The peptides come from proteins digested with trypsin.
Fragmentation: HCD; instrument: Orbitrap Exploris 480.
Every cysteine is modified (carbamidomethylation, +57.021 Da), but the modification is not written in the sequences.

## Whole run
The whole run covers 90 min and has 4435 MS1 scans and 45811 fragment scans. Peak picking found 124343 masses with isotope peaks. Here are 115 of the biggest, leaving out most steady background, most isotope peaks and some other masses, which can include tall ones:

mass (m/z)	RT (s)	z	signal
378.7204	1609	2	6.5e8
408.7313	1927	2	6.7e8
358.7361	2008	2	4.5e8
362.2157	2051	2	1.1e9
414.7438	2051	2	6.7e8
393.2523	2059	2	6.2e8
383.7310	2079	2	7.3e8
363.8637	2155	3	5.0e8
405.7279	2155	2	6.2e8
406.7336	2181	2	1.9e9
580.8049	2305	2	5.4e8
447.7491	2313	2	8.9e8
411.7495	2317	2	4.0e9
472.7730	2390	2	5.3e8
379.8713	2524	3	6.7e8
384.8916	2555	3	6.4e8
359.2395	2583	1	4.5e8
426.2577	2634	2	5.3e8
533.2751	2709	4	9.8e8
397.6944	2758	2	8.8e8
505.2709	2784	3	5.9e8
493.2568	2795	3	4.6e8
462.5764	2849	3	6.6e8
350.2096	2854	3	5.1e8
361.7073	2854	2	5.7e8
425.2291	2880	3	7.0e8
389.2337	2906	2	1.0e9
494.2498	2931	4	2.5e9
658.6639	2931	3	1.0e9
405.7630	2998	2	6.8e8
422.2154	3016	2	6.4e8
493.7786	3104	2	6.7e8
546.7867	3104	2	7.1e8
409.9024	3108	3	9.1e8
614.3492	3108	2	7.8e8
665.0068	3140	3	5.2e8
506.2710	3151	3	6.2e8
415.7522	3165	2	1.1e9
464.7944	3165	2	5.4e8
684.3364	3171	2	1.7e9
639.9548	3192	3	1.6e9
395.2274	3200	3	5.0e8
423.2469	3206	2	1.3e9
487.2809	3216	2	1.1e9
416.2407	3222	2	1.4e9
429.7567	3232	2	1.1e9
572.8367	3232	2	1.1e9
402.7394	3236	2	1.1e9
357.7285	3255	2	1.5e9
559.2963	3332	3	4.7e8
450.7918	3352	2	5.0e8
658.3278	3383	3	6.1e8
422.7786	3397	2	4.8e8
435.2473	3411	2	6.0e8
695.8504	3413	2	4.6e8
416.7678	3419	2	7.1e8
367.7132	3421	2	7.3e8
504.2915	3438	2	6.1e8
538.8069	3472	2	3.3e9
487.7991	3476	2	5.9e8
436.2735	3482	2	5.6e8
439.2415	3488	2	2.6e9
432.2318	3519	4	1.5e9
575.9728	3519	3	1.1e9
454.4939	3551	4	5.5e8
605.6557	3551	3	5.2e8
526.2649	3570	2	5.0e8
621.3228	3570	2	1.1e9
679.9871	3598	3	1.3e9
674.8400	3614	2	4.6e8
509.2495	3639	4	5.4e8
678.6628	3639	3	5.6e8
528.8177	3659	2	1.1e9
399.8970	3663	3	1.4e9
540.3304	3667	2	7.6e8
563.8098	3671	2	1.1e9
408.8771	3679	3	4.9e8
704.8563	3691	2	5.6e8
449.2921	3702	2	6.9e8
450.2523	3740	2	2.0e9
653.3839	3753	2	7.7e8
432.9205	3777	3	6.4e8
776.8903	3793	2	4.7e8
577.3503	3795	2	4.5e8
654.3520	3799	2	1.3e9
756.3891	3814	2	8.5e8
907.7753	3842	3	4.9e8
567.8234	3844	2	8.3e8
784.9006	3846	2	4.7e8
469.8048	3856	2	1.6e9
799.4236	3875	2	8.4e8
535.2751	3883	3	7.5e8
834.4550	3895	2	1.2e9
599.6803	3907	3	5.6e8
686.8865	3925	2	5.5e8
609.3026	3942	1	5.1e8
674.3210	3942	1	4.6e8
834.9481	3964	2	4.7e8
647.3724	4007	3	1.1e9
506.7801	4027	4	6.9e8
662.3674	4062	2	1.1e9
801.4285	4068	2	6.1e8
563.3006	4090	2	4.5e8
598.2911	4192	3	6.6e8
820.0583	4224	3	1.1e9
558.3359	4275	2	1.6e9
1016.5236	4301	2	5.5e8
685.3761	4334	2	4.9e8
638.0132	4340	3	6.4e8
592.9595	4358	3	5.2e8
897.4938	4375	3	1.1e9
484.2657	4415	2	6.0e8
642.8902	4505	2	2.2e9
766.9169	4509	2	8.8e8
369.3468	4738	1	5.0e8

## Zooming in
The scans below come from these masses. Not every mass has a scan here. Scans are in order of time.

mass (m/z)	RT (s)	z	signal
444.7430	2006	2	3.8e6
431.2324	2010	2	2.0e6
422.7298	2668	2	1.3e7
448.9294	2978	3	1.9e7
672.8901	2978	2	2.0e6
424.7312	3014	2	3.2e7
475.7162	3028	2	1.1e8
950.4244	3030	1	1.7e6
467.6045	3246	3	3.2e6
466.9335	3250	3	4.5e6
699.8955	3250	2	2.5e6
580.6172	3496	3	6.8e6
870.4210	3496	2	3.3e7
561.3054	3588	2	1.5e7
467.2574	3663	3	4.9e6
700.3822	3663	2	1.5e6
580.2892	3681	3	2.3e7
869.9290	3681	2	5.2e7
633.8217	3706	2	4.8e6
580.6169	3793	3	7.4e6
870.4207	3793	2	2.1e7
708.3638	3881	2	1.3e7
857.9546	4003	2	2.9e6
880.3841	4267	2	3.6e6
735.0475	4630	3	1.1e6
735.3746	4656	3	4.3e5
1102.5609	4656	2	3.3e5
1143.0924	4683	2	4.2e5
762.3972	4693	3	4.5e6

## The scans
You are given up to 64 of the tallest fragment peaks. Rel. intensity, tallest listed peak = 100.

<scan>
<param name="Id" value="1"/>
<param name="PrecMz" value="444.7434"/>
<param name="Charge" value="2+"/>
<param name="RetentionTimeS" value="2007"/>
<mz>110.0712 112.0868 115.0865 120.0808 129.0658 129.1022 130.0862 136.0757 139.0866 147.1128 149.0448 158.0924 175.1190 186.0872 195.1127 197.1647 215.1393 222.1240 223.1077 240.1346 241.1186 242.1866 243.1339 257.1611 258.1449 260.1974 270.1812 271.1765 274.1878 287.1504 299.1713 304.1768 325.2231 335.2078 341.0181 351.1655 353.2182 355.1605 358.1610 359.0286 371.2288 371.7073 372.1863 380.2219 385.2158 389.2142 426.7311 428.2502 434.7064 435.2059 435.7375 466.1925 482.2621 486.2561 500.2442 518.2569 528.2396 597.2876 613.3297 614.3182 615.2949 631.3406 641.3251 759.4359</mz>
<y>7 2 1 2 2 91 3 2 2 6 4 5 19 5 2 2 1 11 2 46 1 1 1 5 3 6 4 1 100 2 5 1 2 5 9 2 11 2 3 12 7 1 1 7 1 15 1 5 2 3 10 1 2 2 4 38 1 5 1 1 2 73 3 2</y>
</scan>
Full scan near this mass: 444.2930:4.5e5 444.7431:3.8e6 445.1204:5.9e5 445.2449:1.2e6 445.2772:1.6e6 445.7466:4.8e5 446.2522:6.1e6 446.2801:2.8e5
Peptide candidates:
1. EKIEDVR (0.99)
Peak assignments:
| m/z | ion |
|---|---|
| 175.1190 | y1 |
| 274.1878 | y2 |
| 389.2142 | y3 |
| 518.2569 | y4 |
| 631.3406 | y5 |
| 759.4359 | y6 |
| 380.2219 | y6^2 |
| 258.1449 | b2 |
| 371.2288 | b3 |
| 615.2949 | b5 |
| 158.0924 | y1-NH3 |
| 257.1611 | y2-NH3 |
| 372.1863 | y3-NH3 |
| 500.2442 | y4-H2O |
| 613.3297 | y5-H2O |
| 614.3182 | y5-NH3 |
| 371.7073 | y6-NH3^2 |
| 240.1346 | b2-H2O |
| 241.1186 | b2-NH3 |
| 353.2182 | b3-H2O |
| 482.2621 | b4-H2O |
| 597.2876 | b5-H2O |
| 435.7375 | prec-H2O^2 |
| 215.1393 | internal IE-CO |
| 242.1866 | internal KI |
| 243.1339 | internal IE |
| 358.1610 | internal IED |
| 486.2561 | internal KIED |
| 112.0868 | imm R-NH3 |

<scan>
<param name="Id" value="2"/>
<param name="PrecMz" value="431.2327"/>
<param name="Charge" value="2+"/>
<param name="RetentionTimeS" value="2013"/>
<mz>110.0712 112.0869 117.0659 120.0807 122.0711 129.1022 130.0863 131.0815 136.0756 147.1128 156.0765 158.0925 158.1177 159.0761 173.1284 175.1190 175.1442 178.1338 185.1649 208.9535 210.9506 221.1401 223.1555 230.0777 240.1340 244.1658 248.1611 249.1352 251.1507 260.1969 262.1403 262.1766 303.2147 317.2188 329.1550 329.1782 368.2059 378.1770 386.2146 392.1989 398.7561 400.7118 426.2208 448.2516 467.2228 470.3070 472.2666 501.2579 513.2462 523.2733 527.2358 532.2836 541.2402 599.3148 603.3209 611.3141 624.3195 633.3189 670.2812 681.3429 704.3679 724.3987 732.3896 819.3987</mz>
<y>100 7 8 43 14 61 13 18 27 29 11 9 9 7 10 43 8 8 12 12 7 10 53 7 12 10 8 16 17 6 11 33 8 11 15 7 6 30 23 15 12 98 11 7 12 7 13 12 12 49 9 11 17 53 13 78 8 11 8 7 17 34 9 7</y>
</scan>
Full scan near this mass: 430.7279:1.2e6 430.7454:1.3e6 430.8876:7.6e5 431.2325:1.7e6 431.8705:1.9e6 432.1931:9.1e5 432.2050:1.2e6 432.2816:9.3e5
Peptide candidates:
1. HIYSSVR (0.90)
Peak assignments:
| m/z | ion |
|---|---|
| 175.1190 | y1 |
| 448.2516 | y4 |
| 611.3141 | y5 |
| 724.3987 | y6 |
| 251.1507 | b2 |
| 158.0925 | y1-NH3 |
| 223.1555 | a2 |
| 386.2146 | a3 |
| 110.0712 | imm H |
| 112.0869 | imm R-NH3 |
| 136.0756 | imm Y |

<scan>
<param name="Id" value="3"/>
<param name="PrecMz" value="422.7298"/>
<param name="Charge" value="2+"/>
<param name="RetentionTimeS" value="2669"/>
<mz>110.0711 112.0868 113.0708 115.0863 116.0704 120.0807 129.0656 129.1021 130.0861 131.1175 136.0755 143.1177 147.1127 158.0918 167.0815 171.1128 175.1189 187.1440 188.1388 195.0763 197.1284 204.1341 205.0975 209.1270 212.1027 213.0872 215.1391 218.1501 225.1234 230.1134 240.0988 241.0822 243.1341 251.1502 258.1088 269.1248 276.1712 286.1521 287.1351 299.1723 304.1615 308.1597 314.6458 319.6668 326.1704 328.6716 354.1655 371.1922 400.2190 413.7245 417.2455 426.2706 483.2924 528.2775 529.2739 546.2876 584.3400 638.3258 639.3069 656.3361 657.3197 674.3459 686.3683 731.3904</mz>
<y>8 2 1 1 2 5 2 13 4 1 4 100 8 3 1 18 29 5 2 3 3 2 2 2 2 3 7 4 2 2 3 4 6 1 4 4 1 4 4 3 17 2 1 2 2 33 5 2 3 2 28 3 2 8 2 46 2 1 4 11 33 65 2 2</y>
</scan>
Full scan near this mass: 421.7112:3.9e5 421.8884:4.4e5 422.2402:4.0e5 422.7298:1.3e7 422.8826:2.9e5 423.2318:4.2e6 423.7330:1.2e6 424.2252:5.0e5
Peptide candidates:
1. GLQELER (0.95)
Peak assignments:
| m/z | ion |
|---|---|
| 175.1189 | y1 |
| 304.1615 | y2 |
| 417.2455 | y3 |
| 546.2876 | y4 |
| 674.3459 | y5 |
| 171.1128 | b2 |
| 299.1723 | b3 |
| 158.0918 | y1-NH3 |
| 286.1521 | y2-H2O |
| 287.1351 | y2-NH3 |
| 400.2190 | y3-NH3 |
| 528.2775 | y4-H2O |
| 656.3361 | y5-H2O |
| 657.3197 | y5-NH3 |
| 328.6716 | y5-H2O^2 |
| 143.1177 | a2 |
| 413.7245 | prec-H2O^2 |
| 215.1391 | internal EL-CO |
| 225.1234 | internal EL-H2O |
| 230.1134 | internal QE-CO |
| 240.0988 | internal QE-H2O |
| 243.1341 | internal EL |
| 258.1088 | internal QE |
| 371.1922 | internal LQE |
| 112.0868 | imm R-NH3 |

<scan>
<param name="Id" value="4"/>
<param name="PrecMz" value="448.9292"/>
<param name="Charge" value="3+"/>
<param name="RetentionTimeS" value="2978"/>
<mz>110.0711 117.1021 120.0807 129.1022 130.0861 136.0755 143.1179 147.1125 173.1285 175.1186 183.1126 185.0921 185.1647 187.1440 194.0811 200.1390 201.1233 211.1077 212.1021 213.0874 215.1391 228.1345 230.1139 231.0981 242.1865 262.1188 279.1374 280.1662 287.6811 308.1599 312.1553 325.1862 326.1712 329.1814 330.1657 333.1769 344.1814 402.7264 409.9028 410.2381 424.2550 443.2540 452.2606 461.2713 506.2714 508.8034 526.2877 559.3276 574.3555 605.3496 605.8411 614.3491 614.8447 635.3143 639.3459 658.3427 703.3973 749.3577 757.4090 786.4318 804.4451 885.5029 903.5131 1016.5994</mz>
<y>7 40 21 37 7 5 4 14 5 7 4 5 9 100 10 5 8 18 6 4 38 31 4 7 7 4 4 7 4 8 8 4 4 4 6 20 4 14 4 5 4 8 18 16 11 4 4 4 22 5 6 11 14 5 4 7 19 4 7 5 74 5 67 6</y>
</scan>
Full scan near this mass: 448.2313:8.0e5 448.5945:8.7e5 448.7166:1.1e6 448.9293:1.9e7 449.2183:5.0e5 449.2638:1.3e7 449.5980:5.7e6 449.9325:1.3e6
Peptide candidates:
1. VQTIVTELKGEK (0.99)
Peak assignments:
| m/z | ion |
|---|---|
| 147.1125 | y1 |
| 333.1769 | y3 |
| 461.2713 | y4 |
| 574.3555 | y5 |
| 287.6811 | y5^2 |
| 703.3973 | y6 |
| 804.4451 | y7 |
| 402.7264 | y7^2 |
| 903.5131 | y8 |
| 452.2606 | y8^2 |
| 1016.5994 | y9 |
| 508.8034 | y9^2 |
| 559.3276 | y10^2 |
| 228.1345 | b2 |
| 329.1814 | b3 |
| 129.1022 | y1-H2O |
| 130.0861 | y1-NH3 |
| 786.4318 | y7-H2O |
| 885.5029 | y8-H2O |
| 614.3491 | y11-H2O^2 |
| 614.8447 | y11-NH3^2 |
| 211.1077 | b2-NH3 |
| 312.1553 | b3-NH3 |
| 424.2550 | b4-H2O |
| 200.1390 | a2 |
| 443.2540 | prec-NH3^3 |
| 173.1285 | internal VT-CO |
| 183.1126 | internal VT-H2O |
| 187.1440 | internal TI-CO |
| 201.1233 | internal VT |
| 212.1021 | internal QT-H2O |
| 213.0874 | internal TE-H2O |
| 215.1391 | internal TI |
| 230.1139 | internal QT |
| 231.0981 | internal TE |
| 242.1865 | internal LK |
| 326.1712 | internal TEL-H2O |
| 330.1657 | internal VTE |
| 344.1814 | internal TEL |

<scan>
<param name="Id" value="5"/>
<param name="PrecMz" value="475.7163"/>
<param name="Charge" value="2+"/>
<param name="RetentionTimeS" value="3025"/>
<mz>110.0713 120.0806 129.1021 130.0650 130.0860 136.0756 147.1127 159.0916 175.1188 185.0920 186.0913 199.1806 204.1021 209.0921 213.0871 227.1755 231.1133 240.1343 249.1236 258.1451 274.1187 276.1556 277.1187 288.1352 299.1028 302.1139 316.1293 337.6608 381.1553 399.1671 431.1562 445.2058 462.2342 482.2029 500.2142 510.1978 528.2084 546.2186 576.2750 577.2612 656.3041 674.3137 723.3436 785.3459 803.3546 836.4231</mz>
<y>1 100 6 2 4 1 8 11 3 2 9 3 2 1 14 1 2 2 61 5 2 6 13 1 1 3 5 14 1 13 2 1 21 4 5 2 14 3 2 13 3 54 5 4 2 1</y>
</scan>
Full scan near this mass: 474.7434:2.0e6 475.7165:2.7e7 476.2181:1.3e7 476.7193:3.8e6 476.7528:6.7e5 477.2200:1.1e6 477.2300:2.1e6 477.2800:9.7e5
Peptide candidates:
1. FEPDWEK (0.99)
Peak assignments:
| m/z | ion |
|---|---|
| 147.1127 | y1 |
| 276.1556 | y2 |
| 462.2342 | y3 |
| 577.2612 | y4 |
| 674.3137 | y5 |
| 337.6608 | y5^2 |
| 803.3546 | y6 |
| 277.1187 | b2 |
| 129.1021 | y1-H2O |
| 130.0860 | y1-NH3 |
| 258.1451 | y2-H2O |
| 445.2058 | y3-NH3 |
| 656.3041 | y5-H2O |
| 785.3459 | y6-H2O |
| 249.1236 | a2 |
| 185.0920 | internal PD-CO |
| 213.0871 | internal PD |
| 274.1187 | internal DW-CO |
| 288.1352 | internal WE-CO |
| 302.1139 | internal DW |
| 316.1293 | internal WE |
| 399.1671 | internal PDW |
| 431.1562 | internal DWE |
| 528.2084 | internal EPDW |
| 120.0806 | imm F |
| 159.0916 | imm W |

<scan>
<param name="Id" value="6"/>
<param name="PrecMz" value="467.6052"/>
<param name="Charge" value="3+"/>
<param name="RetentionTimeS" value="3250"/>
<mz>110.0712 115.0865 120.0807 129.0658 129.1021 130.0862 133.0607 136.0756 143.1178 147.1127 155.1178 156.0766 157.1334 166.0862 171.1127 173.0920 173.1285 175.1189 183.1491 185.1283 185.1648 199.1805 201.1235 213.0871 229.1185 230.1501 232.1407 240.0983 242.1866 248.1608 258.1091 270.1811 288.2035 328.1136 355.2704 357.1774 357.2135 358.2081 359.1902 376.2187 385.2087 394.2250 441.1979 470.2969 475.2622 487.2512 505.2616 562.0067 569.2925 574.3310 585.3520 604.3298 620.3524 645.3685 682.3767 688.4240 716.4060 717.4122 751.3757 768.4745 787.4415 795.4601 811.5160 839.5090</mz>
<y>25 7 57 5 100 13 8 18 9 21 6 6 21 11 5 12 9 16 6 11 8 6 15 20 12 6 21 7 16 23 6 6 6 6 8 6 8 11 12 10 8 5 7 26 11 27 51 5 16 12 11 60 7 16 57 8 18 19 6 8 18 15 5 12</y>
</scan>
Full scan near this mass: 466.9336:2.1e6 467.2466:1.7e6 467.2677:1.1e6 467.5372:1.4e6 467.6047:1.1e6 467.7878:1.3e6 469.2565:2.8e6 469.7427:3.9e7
Peptide candidates:
1. IKIDPDIVEQTK at M+2 (0.90)
Peak assignments:
| m/z | ion |
|---|---|
| 147.1127 | y1 |
| 248.1608 | y2 |
| 376.2187 | y3 |
| 505.2616 | y4 |
| 604.3298 | y5 |
| 717.4122 | y6 |
| 242.1866 | b2 |
| 355.2704 | b3 |
| 470.2969 | b4 |
| 682.3767 | b6 |
| 795.4601 | b7 |
| 129.1021 | y1-H2O |
| 130.0862 | y1-NH3 |
| 230.1501 | y2-H2O |
| 358.2081 | y3-H2O |
| 359.1902 | y3-NH3 |
| 487.2512 | y4-H2O |
| 328.1136 | internal DPD |
| 357.1774 | internal VEQ |
| 357.2135 | internal KID |
| 441.1979 | internal IDPD |

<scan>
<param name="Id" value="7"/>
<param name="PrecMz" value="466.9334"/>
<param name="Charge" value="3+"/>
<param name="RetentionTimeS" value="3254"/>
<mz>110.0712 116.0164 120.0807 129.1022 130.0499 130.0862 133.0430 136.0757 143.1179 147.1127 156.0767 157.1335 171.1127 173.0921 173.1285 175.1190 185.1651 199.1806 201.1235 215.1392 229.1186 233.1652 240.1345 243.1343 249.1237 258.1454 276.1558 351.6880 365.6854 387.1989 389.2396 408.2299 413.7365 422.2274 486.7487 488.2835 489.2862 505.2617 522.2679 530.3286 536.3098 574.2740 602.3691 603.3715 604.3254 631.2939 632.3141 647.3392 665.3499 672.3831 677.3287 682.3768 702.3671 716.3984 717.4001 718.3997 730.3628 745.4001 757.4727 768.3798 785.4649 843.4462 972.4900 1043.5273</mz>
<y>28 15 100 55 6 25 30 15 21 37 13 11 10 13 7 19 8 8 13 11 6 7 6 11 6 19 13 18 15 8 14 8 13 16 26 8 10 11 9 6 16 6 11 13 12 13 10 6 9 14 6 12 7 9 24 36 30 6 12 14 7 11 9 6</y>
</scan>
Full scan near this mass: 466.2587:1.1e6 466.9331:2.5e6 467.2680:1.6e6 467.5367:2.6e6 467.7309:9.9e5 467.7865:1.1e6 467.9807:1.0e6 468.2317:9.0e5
Peptide candidates:
1. IKIDPDIVEQTK (0.90)
Peak assignments:
| m/z | ion |
|---|---|
| 147.1127 | y1 |
| 505.2617 | y4 |
| 604.3254 | y5 |
| 682.3768 | b6 |
| 129.1022 | y1-H2O |
| 130.0862 | y1-NH3 |
| 665.3499 | b6-NH3 |

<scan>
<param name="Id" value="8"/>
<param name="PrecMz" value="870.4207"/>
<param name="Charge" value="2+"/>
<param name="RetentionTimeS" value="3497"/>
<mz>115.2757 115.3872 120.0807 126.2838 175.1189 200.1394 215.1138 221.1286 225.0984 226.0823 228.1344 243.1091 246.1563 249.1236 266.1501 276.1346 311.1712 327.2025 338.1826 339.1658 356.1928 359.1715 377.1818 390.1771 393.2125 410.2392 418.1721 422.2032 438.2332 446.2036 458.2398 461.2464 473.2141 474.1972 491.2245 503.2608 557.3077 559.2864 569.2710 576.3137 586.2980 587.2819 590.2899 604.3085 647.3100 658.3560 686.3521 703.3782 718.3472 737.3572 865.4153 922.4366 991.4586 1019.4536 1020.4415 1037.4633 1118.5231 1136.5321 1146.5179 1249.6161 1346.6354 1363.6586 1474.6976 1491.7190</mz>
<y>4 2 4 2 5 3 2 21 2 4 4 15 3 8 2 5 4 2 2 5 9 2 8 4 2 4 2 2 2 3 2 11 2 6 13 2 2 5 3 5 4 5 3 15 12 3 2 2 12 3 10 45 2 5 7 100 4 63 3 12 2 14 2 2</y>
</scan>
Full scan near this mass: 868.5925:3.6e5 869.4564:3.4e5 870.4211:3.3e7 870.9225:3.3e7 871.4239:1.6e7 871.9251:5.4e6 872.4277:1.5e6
Peptide candidates:
1. TFQNLVN[+0.9840]GFAGESQAR (0.99)
Peak assignments:
| m/z | ion |
|---|---|
| 175.1189 | y1 |
| 246.1563 | y2 |
| 461.2464 | y4 |
| 590.2899 | y5 |
| 647.3100 | y6 |
| 718.3472 | y7 |
| 865.4153 | y8 |
| 922.4366 | y9 |
| 1037.4633 | y10 |
| 1136.5321 | y11 |
| 1249.6161 | y12 |
| 1363.6586 | y13 |
| 1491.7190 | y14 |
| 249.1236 | b2 |
| 377.1818 | b3 |
| 491.2245 | b4 |
| 604.3085 | b5 |
| 703.3782 | b6 |
| 1019.4536 | y10-H2O |
| 1020.4415 | y10-NH3 |
| 1118.5231 | y11-H2O |
| 1346.6354 | y13-NH3 |
| 1474.6976 | y14-NH3 |
| 737.3572 | y14-H2O^2 |
| 359.1715 | b3-H2O |
| 473.2141 | b4-H2O |
| 474.1972 | b4-NH3 |
| 586.2980 | b5-H2O |
| 587.2819 | b5-NH3 |
| 686.3521 | b6-NH3 |
| 221.1286 | a2 |
| 576.3137 | a5 |
| 200.1394 | internal NL-CO |
| 215.1138 | internal QN-CO |
| 228.1344 | internal NL |
| 243.1091 | internal QN |
| 276.1346 | internal FQ |
| 327.2025 | internal NLV |
| 356.1928 | internal QNL |
| 390.1771 | internal FQN |
| 503.2608 | internal FQNL |
| 120.0807 | imm F |

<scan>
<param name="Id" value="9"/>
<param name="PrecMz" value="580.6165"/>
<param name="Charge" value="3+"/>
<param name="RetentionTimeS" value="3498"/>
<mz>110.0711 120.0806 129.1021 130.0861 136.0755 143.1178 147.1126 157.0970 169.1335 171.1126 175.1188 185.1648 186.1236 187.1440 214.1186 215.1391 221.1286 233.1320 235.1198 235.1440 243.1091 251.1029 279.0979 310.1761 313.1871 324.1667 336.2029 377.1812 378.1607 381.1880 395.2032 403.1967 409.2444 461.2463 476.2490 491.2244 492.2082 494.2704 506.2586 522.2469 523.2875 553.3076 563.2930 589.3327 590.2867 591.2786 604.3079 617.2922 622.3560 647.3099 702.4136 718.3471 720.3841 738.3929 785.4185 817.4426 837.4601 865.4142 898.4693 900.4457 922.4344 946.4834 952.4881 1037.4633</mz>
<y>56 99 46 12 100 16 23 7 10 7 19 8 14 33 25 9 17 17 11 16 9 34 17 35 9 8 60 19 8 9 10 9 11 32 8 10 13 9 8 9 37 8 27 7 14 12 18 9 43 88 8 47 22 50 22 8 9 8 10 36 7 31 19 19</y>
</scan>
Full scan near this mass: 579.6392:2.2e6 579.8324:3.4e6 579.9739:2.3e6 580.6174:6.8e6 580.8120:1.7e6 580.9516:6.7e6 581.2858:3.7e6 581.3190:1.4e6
Same neutral mass as scan 8, in a different charge state and at about the same time. The peaks in common include scan 8's y1, y4, y5, y6, y7, y8, y9 and y10.
Peptide candidates:
1. TFQNLVN[+0.9840]GFAGESQAR (0.90)
Peak assignments:
| m/z | ion |
|---|---|
| 175.1188 | y1 |
| 461.2463 | y4 |
| 590.2867 | y5 |
| 647.3099 | y6 |
| 718.3471 | y7 |
| 865.4142 | y8 |
| 922.4344 | y9 |
| 1037.4633 | y10 |
| 377.1812 | b3 |
| 491.2244 | b4 |
| 604.3079 | b5 |
| 221.1286 | a2 |
| 120.0806 | imm F |

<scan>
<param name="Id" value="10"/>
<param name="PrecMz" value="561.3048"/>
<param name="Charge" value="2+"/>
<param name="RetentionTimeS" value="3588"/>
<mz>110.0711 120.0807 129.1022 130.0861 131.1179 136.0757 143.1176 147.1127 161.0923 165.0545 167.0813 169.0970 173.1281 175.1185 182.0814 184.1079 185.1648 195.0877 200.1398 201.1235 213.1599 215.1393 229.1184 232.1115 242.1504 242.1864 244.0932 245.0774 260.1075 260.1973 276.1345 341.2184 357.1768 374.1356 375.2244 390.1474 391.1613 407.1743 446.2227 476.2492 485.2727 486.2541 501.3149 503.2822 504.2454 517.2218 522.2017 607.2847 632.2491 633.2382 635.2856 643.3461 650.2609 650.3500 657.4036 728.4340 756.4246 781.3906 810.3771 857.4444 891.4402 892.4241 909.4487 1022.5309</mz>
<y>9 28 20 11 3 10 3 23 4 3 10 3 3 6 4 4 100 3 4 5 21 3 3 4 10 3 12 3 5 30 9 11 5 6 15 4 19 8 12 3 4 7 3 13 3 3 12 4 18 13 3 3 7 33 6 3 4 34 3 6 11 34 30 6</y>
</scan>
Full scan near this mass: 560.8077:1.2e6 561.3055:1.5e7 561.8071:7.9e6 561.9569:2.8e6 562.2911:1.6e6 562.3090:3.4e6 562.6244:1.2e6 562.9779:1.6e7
Peptide candidates:
1. VIQMFQDIK (0.99)
Peak assignments:
| m/z | ion |
|---|---|
| 147.1127 | y1 |
| 260.1973 | y2 |
| 375.2244 | y3 |
| 503.2822 | y4 |
| 650.3500 | y5 |
| 781.3906 | y6 |
| 909.4487 | y7 |
| 1022.5309 | y8 |
| 213.1599 | b2 |
| 341.2184 | b3 |
| 129.1022 | y1-H2O |
| 130.0861 | y1-NH3 |
| 242.1864 | y2-H2O |
| 485.2727 | y4-H2O |
| 486.2541 | y4-NH3 |
| 891.4402 | y7-H2O |
| 892.4241 | y7-NH3 |
| 446.2227 | y7-H2O^2 |
| 185.1648 | a2 |
| 201.1235 | internal DI-CO |
| 229.1184 | internal DI |
| 232.1115 | internal QM-CO |
| 242.1504 | internal IQ |
| 244.0932 | internal QD |
| 260.1075 | internal QM |
| 276.1345 | internal FQ |
| 357.1768 | internal QDI |
| 391.1613 | internal FQD |
| 407.1743 | internal QMF |
| 504.2454 | internal FQDI |
| 522.2017 | internal MFQD |
| 120.0807 | imm F |

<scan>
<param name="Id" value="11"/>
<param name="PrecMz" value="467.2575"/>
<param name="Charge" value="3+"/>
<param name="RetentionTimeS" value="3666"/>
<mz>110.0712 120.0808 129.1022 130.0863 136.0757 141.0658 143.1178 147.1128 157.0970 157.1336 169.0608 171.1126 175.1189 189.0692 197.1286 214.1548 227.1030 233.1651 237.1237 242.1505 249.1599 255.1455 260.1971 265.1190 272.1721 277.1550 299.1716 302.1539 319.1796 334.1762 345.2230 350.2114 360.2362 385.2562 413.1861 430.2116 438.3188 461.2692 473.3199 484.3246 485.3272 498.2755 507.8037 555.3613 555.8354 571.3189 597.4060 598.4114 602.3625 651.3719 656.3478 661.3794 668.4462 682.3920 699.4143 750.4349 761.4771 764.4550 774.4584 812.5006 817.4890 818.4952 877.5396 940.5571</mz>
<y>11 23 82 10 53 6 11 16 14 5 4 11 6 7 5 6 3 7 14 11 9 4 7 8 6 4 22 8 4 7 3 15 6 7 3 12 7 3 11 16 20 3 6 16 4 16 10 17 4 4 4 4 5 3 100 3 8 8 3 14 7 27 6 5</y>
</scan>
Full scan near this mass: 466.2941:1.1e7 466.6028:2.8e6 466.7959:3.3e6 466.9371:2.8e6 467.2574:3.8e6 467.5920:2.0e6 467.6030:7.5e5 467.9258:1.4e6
Peptide candidates:
1. ANEAHLLYEVLK (0.95)
Peak assignments:
| m/z | ion |
|---|---|
| 147.1128 | y1 |
| 260.1971 | y2 |
| 651.3719 | y5 |
| 764.4550 | y6 |
| 877.5396 | y7 |
| 507.8037 | y8^2 |
| 129.1022 | y1-H2O |
| 130.0863 | y1-NH3 |
| 656.3478 | y11-NH3^2 |
| 169.0608 | b2-NH3 |
| 110.0712 | imm H |
| 136.0757 | imm Y |
Probable co-eluting peptide: IGYLVIPR (2+), giving b2 171.1126, y1 175.1189, y2 272.1721, b3 334.1762, y3 385.2562, y4 484.3246, y5 597.4060, y7 817.4890

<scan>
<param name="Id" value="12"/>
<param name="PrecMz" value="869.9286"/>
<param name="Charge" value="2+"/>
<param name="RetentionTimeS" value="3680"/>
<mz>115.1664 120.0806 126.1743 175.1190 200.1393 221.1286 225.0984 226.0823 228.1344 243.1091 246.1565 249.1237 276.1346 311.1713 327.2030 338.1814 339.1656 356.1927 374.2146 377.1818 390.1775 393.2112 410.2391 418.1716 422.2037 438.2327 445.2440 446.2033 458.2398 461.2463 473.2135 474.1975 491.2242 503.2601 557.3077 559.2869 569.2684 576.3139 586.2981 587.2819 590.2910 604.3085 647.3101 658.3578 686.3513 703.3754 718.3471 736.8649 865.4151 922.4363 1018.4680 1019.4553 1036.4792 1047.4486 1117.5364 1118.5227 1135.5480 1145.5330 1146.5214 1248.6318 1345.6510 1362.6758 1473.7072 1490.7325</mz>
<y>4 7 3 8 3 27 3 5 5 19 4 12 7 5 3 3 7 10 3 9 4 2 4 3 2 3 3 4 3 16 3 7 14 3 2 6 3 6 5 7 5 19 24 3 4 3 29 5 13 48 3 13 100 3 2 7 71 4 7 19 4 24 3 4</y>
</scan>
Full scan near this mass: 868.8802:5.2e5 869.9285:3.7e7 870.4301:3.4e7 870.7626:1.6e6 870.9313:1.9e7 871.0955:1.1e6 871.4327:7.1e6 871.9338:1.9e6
Against scan 8, the neutral mass is about 0.98 Da lighter. Shared peaks include that scan's y1, y2, y4, y5, y6, y7, y8 and y9. Shifted by that mass: scan 8's y10 to 1036.4792, y11 to 1135.5480, y12 to 1248.6318, y13 to 1362.6758, y14 to 1490.7325.
Peptide candidates:
1. TFQNLVNGFAGESQAR (0.99)
Peak assignments:
| m/z | ion |
|---|---|
| 175.1190 | y1 |
| 246.1565 | y2 |
| 374.2146 | y3 |
| 461.2463 | y4 |
| 590.2910 | y5 |
| 647.3101 | y6 |
| 718.3471 | y7 |
| 865.4151 | y8 |
| 922.4363 | y9 |
| 1036.4792 | y10 |
| 1135.5480 | y11 |
| 1248.6318 | y12 |
| 1362.6758 | y13 |
| 1490.7325 | y14 |
| 249.1237 | b2 |
| 377.1818 | b3 |
| 491.2242 | b4 |
| 604.3085 | b5 |
| 703.3754 | b6 |
| 1018.4680 | y10-H2O |
| 1019.4553 | y10-NH3 |
| 1117.5364 | y11-H2O |
| 1118.5227 | y11-NH3 |
| 1345.6510 | y13-NH3 |
| 1473.7072 | y14-NH3 |
| 736.8649 | y14-H2O^2 |
| 473.2135 | b4-H2O |
| 474.1975 | b4-NH3 |
| 586.2981 | b5-H2O |
| 587.2819 | b5-NH3 |
| 686.3513 | b6-NH3 |
| 221.1286 | a2 |
| 576.3139 | a5 |
| 200.1393 | internal NL-CO |
| 228.1344 | internal NL |
| 243.1091 | internal QN |
| 276.1346 | internal FQ |
| 327.2030 | internal NLV |
| 356.1927 | internal QNL |
| 390.1775 | internal FQN |
| 503.2601 | internal FQNL |
| 120.0806 | imm F |

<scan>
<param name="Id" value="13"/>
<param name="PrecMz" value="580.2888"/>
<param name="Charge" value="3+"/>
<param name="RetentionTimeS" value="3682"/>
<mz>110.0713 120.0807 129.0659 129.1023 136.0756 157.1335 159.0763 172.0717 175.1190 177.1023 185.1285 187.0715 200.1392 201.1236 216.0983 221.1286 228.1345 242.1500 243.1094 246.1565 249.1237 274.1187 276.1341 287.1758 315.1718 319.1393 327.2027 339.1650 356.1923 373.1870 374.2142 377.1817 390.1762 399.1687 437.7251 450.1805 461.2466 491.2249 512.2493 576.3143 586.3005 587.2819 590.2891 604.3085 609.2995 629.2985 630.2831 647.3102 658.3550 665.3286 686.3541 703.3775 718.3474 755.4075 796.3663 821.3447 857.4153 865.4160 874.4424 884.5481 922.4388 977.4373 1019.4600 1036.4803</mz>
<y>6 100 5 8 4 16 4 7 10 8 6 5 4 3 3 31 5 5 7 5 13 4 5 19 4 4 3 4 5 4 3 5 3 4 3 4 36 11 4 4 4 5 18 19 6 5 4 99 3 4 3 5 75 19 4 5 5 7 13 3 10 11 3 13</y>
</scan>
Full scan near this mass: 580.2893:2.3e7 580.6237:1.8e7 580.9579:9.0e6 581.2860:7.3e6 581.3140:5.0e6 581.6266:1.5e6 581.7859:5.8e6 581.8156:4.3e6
Same neutral mass as scan 12, at another charge and at about the same time. The peaks in common include scan 12's y3, y4, y5, y6, y7, y8, y9 and y10.
Peptide candidates:
1. TFQNLVNGFAGESQAR (0.99)
Peak assignments:
| m/z | ion |
|---|---|
| 175.1190 | y1 |
| 246.1565 | y2 |
| 374.2142 | y3 |
| 461.2466 | y4 |
| 590.2891 | y5 |
| 647.3102 | y6 |
| 718.3474 | y7 |
| 865.4160 | y8 |
| 922.4388 | y9 |
| 1036.4803 | y10 |
| 249.1237 | b2 |
| 377.1817 | b3 |
| 491.2249 | b4 |
| 604.3085 | b5 |
| 703.3775 | b6 |
| 874.4424 | b8 |
| 629.2985 | y6-H2O |
| 630.2831 | y6-NH3 |
| 1019.4600 | y10-NH3 |
| 586.3005 | b5-H2O |
| 587.2819 | b5-NH3 |
| 686.3541 | b6-NH3 |
| 857.4153 | b8-NH3 |
| 221.1286 | a2 |
| 576.3143 | a5 |
| 129.0659 | internal AG |
| 159.0763 | internal GE-CO |
| 172.0717 | internal NG |
| 187.0715 | internal GE |
| 200.1392 | internal NL-CO |
| 216.0983 | internal SQ |
| 228.1345 | internal NL |
| 243.1094 | internal QN |
| 276.1341 | internal FQ |
| 319.1393 | internal NGF |
| 327.2027 | internal NLV |
| 356.1923 | internal QNL |
| 390.1762 | internal FQN |
| 120.0807 | imm F |

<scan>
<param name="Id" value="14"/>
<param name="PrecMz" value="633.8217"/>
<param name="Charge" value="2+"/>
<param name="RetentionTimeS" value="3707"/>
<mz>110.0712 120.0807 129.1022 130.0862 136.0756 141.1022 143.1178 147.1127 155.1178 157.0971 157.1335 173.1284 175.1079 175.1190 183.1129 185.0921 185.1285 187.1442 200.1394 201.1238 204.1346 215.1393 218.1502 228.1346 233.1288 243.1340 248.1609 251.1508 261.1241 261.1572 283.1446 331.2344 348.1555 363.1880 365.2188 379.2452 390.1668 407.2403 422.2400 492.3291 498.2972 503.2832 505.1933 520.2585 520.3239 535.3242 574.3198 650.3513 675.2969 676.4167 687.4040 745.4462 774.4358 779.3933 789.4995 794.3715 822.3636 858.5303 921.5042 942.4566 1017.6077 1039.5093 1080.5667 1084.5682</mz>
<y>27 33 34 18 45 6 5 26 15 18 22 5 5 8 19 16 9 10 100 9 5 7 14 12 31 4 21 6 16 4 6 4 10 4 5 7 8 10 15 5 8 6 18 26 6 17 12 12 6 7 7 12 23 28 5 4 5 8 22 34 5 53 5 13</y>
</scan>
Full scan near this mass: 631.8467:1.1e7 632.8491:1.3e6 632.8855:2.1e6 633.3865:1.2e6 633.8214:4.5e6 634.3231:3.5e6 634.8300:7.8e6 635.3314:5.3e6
Peptide candidates:
1. NLPYEDLGFAK (0.99)
Peak assignments:
| m/z | ion |
|---|---|
| 147.1127 | y1 |
| 218.1502 | y2 |
| 365.2188 | y3 |
| 422.2400 | y4 |
| 535.3242 | y5 |
| 650.3513 | y6 |
| 779.3933 | y7 |
| 942.4566 | y8 |
| 1039.5093 | y9 |
| 520.2585 | y9^2 |
| 228.1346 | b2 |
| 129.1022 | y1-H2O |
| 130.0862 | y1-NH3 |
| 201.1238 | y2-NH3 |
| 200.1394 | a2 |
| 233.1288 | internal PY-CO |
| 261.1241 | internal PY |
| 390.1668 | internal PYE |
| 505.1933 | internal PYED |
| 675.2969 | internal PYEDLG |
| 120.0807 | imm F |
| 136.0756 | imm Y |

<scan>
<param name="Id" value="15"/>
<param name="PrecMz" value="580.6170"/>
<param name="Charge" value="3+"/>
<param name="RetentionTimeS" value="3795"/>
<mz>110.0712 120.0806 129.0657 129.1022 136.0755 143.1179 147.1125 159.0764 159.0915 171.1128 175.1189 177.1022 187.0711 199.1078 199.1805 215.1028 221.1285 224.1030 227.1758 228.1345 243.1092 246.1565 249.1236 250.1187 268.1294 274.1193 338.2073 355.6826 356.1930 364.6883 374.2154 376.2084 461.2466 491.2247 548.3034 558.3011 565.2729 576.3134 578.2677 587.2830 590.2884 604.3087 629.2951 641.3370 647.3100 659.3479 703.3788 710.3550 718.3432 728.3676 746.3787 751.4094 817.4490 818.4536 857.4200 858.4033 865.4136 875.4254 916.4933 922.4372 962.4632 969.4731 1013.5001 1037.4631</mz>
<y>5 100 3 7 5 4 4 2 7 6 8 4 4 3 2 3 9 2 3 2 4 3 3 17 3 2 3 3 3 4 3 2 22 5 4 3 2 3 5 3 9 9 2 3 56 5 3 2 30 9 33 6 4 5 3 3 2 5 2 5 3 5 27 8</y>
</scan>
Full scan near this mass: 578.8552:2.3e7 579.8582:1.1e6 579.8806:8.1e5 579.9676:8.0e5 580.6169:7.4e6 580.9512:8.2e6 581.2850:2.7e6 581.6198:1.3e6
Same precursor as scan 9, but 5 min later. Shared peaks include scan 9's y1, y4, y5, y6, y7, y8, y9 and y10.
Peptide candidates:
1. TFQNLVN[+0.9840]GFAGESQAR (0.99)
Peak assignments:
| m/z | ion |
|---|---|
| 175.1189 | y1 |
| 246.1565 | y2 |
| 374.2154 | y3 |
| 461.2466 | y4 |
| 590.2884 | y5 |
| 647.3100 | y6 |
| 718.3432 | y7 |
| 865.4136 | y8 |
| 922.4372 | y9 |
| 1037.4631 | y10 |
| 249.1236 | b2 |
| 491.2247 | b4 |
| 604.3087 | b5 |
| 703.3788 | b6 |
| 875.4254 | b8 |
| 629.2951 | y6-H2O |
| 587.2830 | b5-NH3 |
| 857.4200 | b8-H2O |
| 858.4033 | b8-NH3 |
| 221.1285 | a2 |
| 576.3134 | a5 |
| 129.0657 | internal AG |
| 159.0764 | internal GE-CO |
| 187.0711 | internal GE |
| 215.1028 | internal VN[+0.9840] |
| 228.1345 | internal NL |
| 243.1092 | internal QN |
| 356.1930 | internal QNL |
| 120.0806 | imm F |

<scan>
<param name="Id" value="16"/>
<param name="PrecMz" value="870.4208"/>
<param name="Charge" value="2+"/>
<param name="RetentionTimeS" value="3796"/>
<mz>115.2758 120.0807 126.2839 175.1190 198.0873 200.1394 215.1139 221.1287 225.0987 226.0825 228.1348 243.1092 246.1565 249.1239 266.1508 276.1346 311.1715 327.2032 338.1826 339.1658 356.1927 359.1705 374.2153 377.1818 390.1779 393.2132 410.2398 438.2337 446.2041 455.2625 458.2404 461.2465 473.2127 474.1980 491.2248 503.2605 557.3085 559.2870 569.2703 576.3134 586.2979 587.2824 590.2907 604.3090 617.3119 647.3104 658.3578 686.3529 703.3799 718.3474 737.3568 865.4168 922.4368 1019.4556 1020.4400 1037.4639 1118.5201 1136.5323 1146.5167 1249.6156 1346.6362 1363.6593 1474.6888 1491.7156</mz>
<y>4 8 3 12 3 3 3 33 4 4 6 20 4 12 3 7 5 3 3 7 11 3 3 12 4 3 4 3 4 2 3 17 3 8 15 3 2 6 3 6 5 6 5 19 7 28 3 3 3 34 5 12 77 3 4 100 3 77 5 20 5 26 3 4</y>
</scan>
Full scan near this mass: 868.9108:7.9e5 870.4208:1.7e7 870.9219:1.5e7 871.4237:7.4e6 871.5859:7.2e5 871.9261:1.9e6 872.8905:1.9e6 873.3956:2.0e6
Same precursor as scan 8, but 5 min later. Shared peaks include scan 8's y7, y8, y9, y10, y11, y12, y13 and y14.
Peptide candidates:
1. TFQNLVN[+0.9840]GFAGESQAR (0.99)
Peak assignments:
| m/z | ion |
|---|---|
| 175.1190 | y1 |
| 246.1565 | y2 |
| 374.2153 | y3 |
| 461.2465 | y4 |
| 590.2907 | y5 |
| 647.3104 | y6 |
| 718.3474 | y7 |
| 865.4168 | y8 |
| 922.4368 | y9 |
| 1037.4639 | y10 |
| 1136.5323 | y11 |
| 1249.6156 | y12 |
| 1363.6593 | y13 |
| 1491.7156 | y14 |
| 249.1239 | b2 |
| 377.1818 | b3 |
| 491.2248 | b4 |
| 604.3090 | b5 |
| 703.3799 | b6 |
| 1019.4556 | y10-H2O |
| 1020.4400 | y10-NH3 |
| 1118.5201 | y11-H2O |
| 1346.6362 | y13-NH3 |
| 1474.6888 | y14-NH3 |
| 737.3568 | y14-H2O^2 |
| 359.1705 | b3-H2O |
| 473.2127 | b4-H2O |
| 474.1980 | b4-NH3 |
| 586.2979 | b5-H2O |
| 587.2824 | b5-NH3 |
| 686.3529 | b6-NH3 |
| 221.1287 | a2 |
| 576.3134 | a5 |
| 200.1394 | internal NL-CO |
| 215.1139 | internal QN-CO |
| 228.1348 | internal NL |
| 243.1092 | internal QN |
| 276.1346 | internal FQ |
| 327.2032 | internal NLV |
| 356.1927 | internal QNL |
| 390.1779 | internal FQN |
| 455.2625 | internal QNLV |
| 503.2605 | internal FQNL |
| 120.0807 | imm F |

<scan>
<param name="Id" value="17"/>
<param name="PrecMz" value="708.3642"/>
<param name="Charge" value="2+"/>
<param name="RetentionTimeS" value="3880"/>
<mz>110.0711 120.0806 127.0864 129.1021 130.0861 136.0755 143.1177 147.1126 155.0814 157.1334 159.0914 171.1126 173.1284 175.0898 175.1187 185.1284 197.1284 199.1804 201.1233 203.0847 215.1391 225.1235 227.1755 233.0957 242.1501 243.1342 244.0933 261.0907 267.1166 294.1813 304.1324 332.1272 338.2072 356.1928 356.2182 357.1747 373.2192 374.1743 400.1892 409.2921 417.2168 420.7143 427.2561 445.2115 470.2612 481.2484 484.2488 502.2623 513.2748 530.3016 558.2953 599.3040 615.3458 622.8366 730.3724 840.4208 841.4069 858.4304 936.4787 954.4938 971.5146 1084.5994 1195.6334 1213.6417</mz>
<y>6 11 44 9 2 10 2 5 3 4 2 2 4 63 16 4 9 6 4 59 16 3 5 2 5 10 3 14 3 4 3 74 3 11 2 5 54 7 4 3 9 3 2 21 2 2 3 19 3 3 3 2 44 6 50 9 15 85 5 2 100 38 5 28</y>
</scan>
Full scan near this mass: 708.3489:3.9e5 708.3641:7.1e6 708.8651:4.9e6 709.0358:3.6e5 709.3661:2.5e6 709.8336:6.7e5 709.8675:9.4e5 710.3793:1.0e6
Peptide candidates:
1. AMEILQDLEPTR (0.99)
Peak assignments:
| m/z | ion |
|---|---|
| 175.1187 | y1 |
| 373.2192 | y3 |
| 502.2623 | y4 |
| 615.3458 | y5 |
| 730.3724 | y6 |
| 858.4304 | y7 |
| 971.5146 | y8 |
| 1084.5994 | y9 |
| 1213.6417 | y10 |
| 203.0847 | b2 |
| 332.1272 | b3 |
| 445.2115 | b4 |
| 558.2953 | b5 |
| 356.1928 | y3-NH3 |
| 484.2488 | y4-H2O |
| 357.1747 | y6-NH3^2 |
| 840.4208 | y7-H2O |
| 841.4069 | y7-NH3 |
| 420.7143 | y7-H2O^2 |
| 954.4938 | y8-NH3 |
| 1195.6334 | y10-H2O |
| 175.0898 | a2 |
| 304.1324 | a3 |
| 417.2168 | a4 |
| 530.3016 | a5 |
| 199.1804 | internal IL-CO |
| 215.1391 | internal EI-CO |
| 225.1235 | internal EI-H2O |
| 227.1755 | internal IL |
| 233.0957 | internal ME-CO |
| 242.1501 | internal LQ |
| 243.1342 | internal EI |
| 244.0933 | internal QD |
| 261.0907 | internal ME |
| 338.2072 | internal EIL-H2O |
| 356.2182 | internal EIL |
| 374.1743 | internal MEI |
| 470.2612 | internal ILQD |

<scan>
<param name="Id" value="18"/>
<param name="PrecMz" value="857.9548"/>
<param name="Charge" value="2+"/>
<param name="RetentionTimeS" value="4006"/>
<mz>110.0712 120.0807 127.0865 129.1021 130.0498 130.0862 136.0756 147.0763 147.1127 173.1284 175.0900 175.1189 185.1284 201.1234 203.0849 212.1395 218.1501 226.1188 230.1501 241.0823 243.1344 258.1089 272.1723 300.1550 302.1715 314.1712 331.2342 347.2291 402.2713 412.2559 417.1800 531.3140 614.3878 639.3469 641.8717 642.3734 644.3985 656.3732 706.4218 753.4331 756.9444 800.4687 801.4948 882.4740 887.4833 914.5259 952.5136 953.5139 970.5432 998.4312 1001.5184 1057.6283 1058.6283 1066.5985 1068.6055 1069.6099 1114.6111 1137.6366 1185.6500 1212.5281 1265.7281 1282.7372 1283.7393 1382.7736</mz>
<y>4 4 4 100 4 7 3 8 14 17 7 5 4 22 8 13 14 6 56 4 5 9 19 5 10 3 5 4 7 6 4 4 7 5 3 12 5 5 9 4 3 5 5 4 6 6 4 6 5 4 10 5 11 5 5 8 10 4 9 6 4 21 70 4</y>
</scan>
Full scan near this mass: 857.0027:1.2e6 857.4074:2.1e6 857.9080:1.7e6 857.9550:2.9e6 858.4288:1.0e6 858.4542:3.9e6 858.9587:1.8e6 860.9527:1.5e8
Peptide candidates:
1. AMVDLALNSGEGPISLK (0.90)
Peak assignments:
| m/z | ion |
|---|---|
| 147.1127 | y1 |
| 347.2291 | y3 |
| 614.3878 | y6 |
| 887.4833 | y9 |
| 1001.5184 | y10 |
| 1114.6111 | y11 |
| 1185.6500 | y12 |
| 203.0849 | b2 |
| 417.1800 | b4 |
| 129.1021 | y1-H2O |
| 130.0862 | y1-NH3 |
| 175.0900 | a2 |

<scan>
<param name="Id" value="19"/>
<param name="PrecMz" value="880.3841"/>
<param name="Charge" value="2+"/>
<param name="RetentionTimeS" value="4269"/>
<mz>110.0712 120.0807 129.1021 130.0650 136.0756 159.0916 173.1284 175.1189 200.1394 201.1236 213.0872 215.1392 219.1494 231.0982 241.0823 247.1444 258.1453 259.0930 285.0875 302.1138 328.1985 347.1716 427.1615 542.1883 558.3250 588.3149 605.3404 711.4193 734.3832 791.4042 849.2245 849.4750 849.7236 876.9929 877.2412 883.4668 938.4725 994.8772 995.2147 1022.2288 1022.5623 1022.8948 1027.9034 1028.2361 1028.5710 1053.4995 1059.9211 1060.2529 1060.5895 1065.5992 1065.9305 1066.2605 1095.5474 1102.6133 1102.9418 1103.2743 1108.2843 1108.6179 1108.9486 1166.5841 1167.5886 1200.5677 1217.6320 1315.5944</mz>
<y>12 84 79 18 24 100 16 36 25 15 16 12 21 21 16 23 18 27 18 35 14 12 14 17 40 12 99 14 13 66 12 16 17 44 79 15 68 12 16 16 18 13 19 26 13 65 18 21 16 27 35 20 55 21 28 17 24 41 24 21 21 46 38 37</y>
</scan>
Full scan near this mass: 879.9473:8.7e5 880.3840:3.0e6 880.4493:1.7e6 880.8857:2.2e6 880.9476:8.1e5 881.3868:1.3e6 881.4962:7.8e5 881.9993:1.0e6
Peptide candidates:
1. EEWDFDFGEPYGLR (0.99)
Peak assignments:
| m/z | ion |
|---|---|
| 175.1189 | y1 |
| 605.3404 | y5 |
| 734.3832 | y6 |
| 791.4042 | y7 |
| 938.4725 | y8 |
| 1053.4995 | y9 |
| 1200.5677 | y10 |
| 1315.5944 | y11 |
| 259.0930 | b2 |
| 328.1985 | y3-NH3 |
| 588.3149 | y5-NH3 |
| 241.0823 | b2-H2O |
| 427.1615 | b3-H2O |
| 542.1883 | b4-H2O |
| 231.0982 | a2 |
| 302.1138 | internal WD |
| 120.0807 | imm F |
| 136.0756 | imm Y |
| 159.0916 | imm W |
Probable co-eluting peptide: FVFAQAPDGDFIIYR (2+), giving b2 247.1444, y5 711.4193, y7 883.4668, y9 1095.5474, y10 1166.5841

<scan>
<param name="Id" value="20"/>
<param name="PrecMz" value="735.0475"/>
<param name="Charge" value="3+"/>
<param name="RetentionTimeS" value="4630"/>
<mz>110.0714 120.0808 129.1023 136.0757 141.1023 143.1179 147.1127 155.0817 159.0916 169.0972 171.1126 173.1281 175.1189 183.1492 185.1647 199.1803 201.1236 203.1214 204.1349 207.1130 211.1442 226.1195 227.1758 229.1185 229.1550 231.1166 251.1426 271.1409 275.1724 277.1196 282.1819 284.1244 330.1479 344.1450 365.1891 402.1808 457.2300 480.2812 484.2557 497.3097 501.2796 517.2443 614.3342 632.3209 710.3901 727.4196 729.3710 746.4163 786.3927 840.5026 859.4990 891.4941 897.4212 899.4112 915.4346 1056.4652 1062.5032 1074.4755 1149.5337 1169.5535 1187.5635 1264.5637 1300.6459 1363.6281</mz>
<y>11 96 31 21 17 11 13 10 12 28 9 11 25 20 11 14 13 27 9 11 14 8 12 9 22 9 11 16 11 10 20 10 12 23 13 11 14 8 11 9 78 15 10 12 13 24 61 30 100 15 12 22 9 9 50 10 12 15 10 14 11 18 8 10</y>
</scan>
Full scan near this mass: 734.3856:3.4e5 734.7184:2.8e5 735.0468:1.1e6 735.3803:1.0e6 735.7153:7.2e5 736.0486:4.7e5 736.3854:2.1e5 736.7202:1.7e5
Peptide candidates:
1. MVNGVLLIVDSFEGPMPQTR (0.99)
Peak assignments:
| m/z | ion |
|---|---|
| 175.1189 | y1 |
| 501.2796 | y4 |
| 251.1426 | y4^2 |
| 632.3209 | y5 |
| 729.3710 | y6 |
| 365.1891 | y6^2 |
| 786.3927 | y7 |
| 915.4346 | y8 |
| 1062.5032 | y9 |
| 1149.5337 | y10 |
| 1264.5637 | y11 |
| 1363.6281 | y12 |
| 231.1166 | b2 |
| 402.1808 | b4 |
| 614.3342 | b6 |
| 727.4196 | b7 |
| 840.5026 | b8 |
| 484.2557 | y4-NH3 |
| 897.4212 | y8-H2O |
| 710.3901 | b7-NH3 |
| 203.1214 | a2 |
| 155.0817 | internal GP |
| 199.1803 | internal LL-CO |
| 226.1195 | internal PQ |
| 227.1758 | internal LL |
| 271.1409 | internal VNG |
| 277.1196 | internal FE |
| 284.1244 | internal EGP |
| 120.0808 | imm F |

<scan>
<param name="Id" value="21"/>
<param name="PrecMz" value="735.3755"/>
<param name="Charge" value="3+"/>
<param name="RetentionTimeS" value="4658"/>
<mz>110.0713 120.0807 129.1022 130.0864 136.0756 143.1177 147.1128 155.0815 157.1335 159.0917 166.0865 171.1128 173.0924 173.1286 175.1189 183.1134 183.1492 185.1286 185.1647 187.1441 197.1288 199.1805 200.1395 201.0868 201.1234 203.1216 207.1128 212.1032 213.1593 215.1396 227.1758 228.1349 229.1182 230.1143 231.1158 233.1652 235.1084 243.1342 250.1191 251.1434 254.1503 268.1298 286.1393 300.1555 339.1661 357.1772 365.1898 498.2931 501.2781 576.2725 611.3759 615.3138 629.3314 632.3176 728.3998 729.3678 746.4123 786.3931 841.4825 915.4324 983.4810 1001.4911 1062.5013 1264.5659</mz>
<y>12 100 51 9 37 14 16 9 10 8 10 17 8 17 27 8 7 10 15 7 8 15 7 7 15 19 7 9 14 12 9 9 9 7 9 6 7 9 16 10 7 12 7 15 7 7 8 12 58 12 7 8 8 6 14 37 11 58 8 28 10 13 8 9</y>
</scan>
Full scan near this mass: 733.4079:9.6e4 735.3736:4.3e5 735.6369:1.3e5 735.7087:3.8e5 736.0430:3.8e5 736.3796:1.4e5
Against scan 20, this peptide measures about 0.98 Da heavier. Recurring here: that scan's y4^2, y5, y6, y6^2, y7, y8, y9 and y11. Shifted by that mass: that scan's b6 to 615.3138, b7 to 728.3998, b8 to 841.4825.
Peptide candidates:
1. MVN[+0.9840]GVLLIVDSFEGPMPQTR (0.95)
Peak assignments:
| m/z | ion |
|---|---|
| 175.1189 | y1 |
| 501.2781 | y4 |
| 251.1434 | y4^2 |
| 632.3176 | y5 |
| 729.3678 | y6 |
| 365.1898 | y6^2 |
| 786.3931 | y7 |
| 915.4324 | y8 |
| 1062.5013 | y9 |
| 1264.5659 | y11 |
| 231.1158 | b2 |
| 615.3138 | b6 |
| 728.3998 | b7 |
| 841.4825 | b8 |
| 203.1216 | a2 |
| 155.0815 | internal GP |
| 185.1647 | internal VL-CO |
| 199.1805 | internal LL-CO |
| 207.1128 | internal SF-CO |
| 212.1032 | internal QT-H2O |
| 213.1593 | internal VL |
| 227.1758 | internal LL |
| 230.1143 | internal QT |
| 235.1084 | internal SF |
| 120.0807 | imm F |

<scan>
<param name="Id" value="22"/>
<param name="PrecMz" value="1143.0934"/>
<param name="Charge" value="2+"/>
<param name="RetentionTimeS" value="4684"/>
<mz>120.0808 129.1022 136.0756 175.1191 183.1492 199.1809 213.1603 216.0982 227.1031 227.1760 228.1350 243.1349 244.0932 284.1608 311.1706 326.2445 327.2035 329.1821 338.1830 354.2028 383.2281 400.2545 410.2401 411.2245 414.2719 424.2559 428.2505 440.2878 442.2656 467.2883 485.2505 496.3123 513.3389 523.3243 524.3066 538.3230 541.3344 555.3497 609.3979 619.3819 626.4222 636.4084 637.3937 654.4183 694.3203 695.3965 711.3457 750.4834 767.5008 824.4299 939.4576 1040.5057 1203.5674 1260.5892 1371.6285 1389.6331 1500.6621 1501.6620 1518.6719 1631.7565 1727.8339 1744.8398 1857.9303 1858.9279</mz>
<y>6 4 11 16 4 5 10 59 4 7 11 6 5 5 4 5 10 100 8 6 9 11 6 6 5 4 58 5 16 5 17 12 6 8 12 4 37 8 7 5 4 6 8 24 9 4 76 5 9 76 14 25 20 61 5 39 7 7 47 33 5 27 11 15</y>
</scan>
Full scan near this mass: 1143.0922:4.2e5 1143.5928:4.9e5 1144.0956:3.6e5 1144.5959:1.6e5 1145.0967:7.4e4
Peptide candidates:
1. TNLVILLEEGYTDLPEFYR (0.99)
Peak assignments:
| m/z | ion |
|---|---|
| 175.1191 | y1 |
| 338.1830 | y2 |
| 485.2505 | y3 |
| 711.3457 | y5 |
| 824.4299 | y6 |
| 939.4576 | y7 |
| 1040.5057 | y8 |
| 1203.5674 | y9 |
| 1260.5892 | y10 |
| 1389.6331 | y11 |
| 1518.6719 | y12 |
| 1631.7565 | y13 |
| 1744.8398 | y14 |
| 1857.9303 | y15 |
| 216.0982 | b2 |
| 329.1821 | b3 |
| 428.2505 | b4 |
| 541.3344 | b5 |
| 654.4183 | b6 |
| 767.5008 | b7 |
| 694.3203 | y5-NH3 |
| 1371.6285 | y11-H2O |
| 1500.6621 | y12-H2O |
| 311.1706 | b3-H2O |
| 410.2401 | b4-H2O |
| 411.2245 | b4-NH3 |
| 523.3243 | b5-H2O |
| 524.3066 | b5-NH3 |
| 636.4084 | b6-H2O |
| 637.3937 | b6-NH3 |
| 400.2545 | a4 |
| 513.3389 | a5 |
| 626.4222 | a6 |
| 199.1809 | internal IL-CO |
| 213.1603 | internal LV |
| 227.1031 | internal PE |
| 227.1760 | internal IL |
| 228.1350 | internal NL |
| 243.1349 | internal LE |
| 326.2445 | internal LVI |
| 327.2035 | internal NLV |
| 440.2878 | internal NLVI |
| 120.0808 | imm F |
| 136.0756 | imm Y |
| 1501.6620 | y12-H2O M+1 |
| 1858.9279 | y15 M+1 |

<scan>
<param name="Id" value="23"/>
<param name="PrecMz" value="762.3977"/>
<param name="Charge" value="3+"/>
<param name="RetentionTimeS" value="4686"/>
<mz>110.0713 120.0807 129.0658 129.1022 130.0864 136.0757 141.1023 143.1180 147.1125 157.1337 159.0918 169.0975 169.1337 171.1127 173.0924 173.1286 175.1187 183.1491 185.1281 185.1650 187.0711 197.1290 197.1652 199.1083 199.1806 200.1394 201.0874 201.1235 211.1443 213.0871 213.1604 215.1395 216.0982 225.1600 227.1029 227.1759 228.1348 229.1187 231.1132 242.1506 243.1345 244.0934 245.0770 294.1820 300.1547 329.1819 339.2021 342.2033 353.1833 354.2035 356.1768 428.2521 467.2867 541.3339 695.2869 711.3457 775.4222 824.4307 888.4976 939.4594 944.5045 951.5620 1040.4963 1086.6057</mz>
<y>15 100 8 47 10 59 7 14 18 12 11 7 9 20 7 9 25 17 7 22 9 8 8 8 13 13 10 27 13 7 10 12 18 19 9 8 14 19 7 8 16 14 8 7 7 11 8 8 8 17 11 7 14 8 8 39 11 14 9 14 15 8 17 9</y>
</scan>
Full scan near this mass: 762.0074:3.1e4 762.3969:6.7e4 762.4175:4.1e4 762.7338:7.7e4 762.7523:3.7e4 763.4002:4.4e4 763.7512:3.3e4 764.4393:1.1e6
Same neutral mass as scan 22, at another charge and at about the same time. Recurring here: scan 22's b3, b4, b5, y1, y5, y6, y7 and y8.
Peptide candidates:
1. TNLVILLEEGYTDLPEFYR (0.99)
Peak assignments:
| m/z | ion |
|---|---|
| 175.1187 | y1 |
| 711.3457 | y5 |
| 356.1768 | y5^2 |
| 824.4307 | y6 |
| 939.4594 | y7 |
| 1040.4963 | y8 |
| 216.0982 | b2 |
| 329.1819 | b3 |
| 428.2521 | b4 |
| 541.3339 | b5 |
| 120.0807 | imm F |
| 136.0757 | imm Y |

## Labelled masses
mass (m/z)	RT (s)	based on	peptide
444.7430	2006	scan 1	EKIEDVR
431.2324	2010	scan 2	HIYSSVR
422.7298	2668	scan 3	GLQELER
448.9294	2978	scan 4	VQTIVTELKGEK
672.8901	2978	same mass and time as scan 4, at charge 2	VQTIVTELKGEK
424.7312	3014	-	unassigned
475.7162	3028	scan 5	FEPDWEK
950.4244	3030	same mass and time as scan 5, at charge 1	FEPDWEK
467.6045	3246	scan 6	IKIDPDIVEQTK at M+2
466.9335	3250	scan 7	IKIDPDIVEQTK
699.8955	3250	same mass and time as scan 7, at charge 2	IKIDPDIVEQTK
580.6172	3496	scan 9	TFQNLVN[+0.9840]GFAGESQAR
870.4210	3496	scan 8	TFQNLVN[+0.9840]GFAGESQAR
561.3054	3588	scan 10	VIQMFQDIK
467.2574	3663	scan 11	ANEAHLLYEVLK
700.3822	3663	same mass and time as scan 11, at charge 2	ANEAHLLYEVLK
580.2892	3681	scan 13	TFQNLVNGFAGESQAR
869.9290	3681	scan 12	TFQNLVNGFAGESQAR
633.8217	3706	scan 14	NLPYEDLGFAK
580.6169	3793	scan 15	TFQNLVN[+0.9840]GFAGESQAR
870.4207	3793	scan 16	TFQNLVN[+0.9840]GFAGESQAR
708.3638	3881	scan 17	AMEILQDLEPTR
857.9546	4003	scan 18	AMVDLALNSGEGPISLK
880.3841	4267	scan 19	EEWDFDFGEPYGLR
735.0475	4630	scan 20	MVNGVLLIVDSFEGPMPQTR
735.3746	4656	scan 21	MVN[+0.9840]GVLLIVDSFEGPMPQTR
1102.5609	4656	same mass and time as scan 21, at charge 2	MVN[+0.9840]GVLLIVDSFEGPMPQTR
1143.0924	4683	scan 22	TNLVILLEEGYTDLPEFYR
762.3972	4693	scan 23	TNLVILLEEGYTDLPEFYR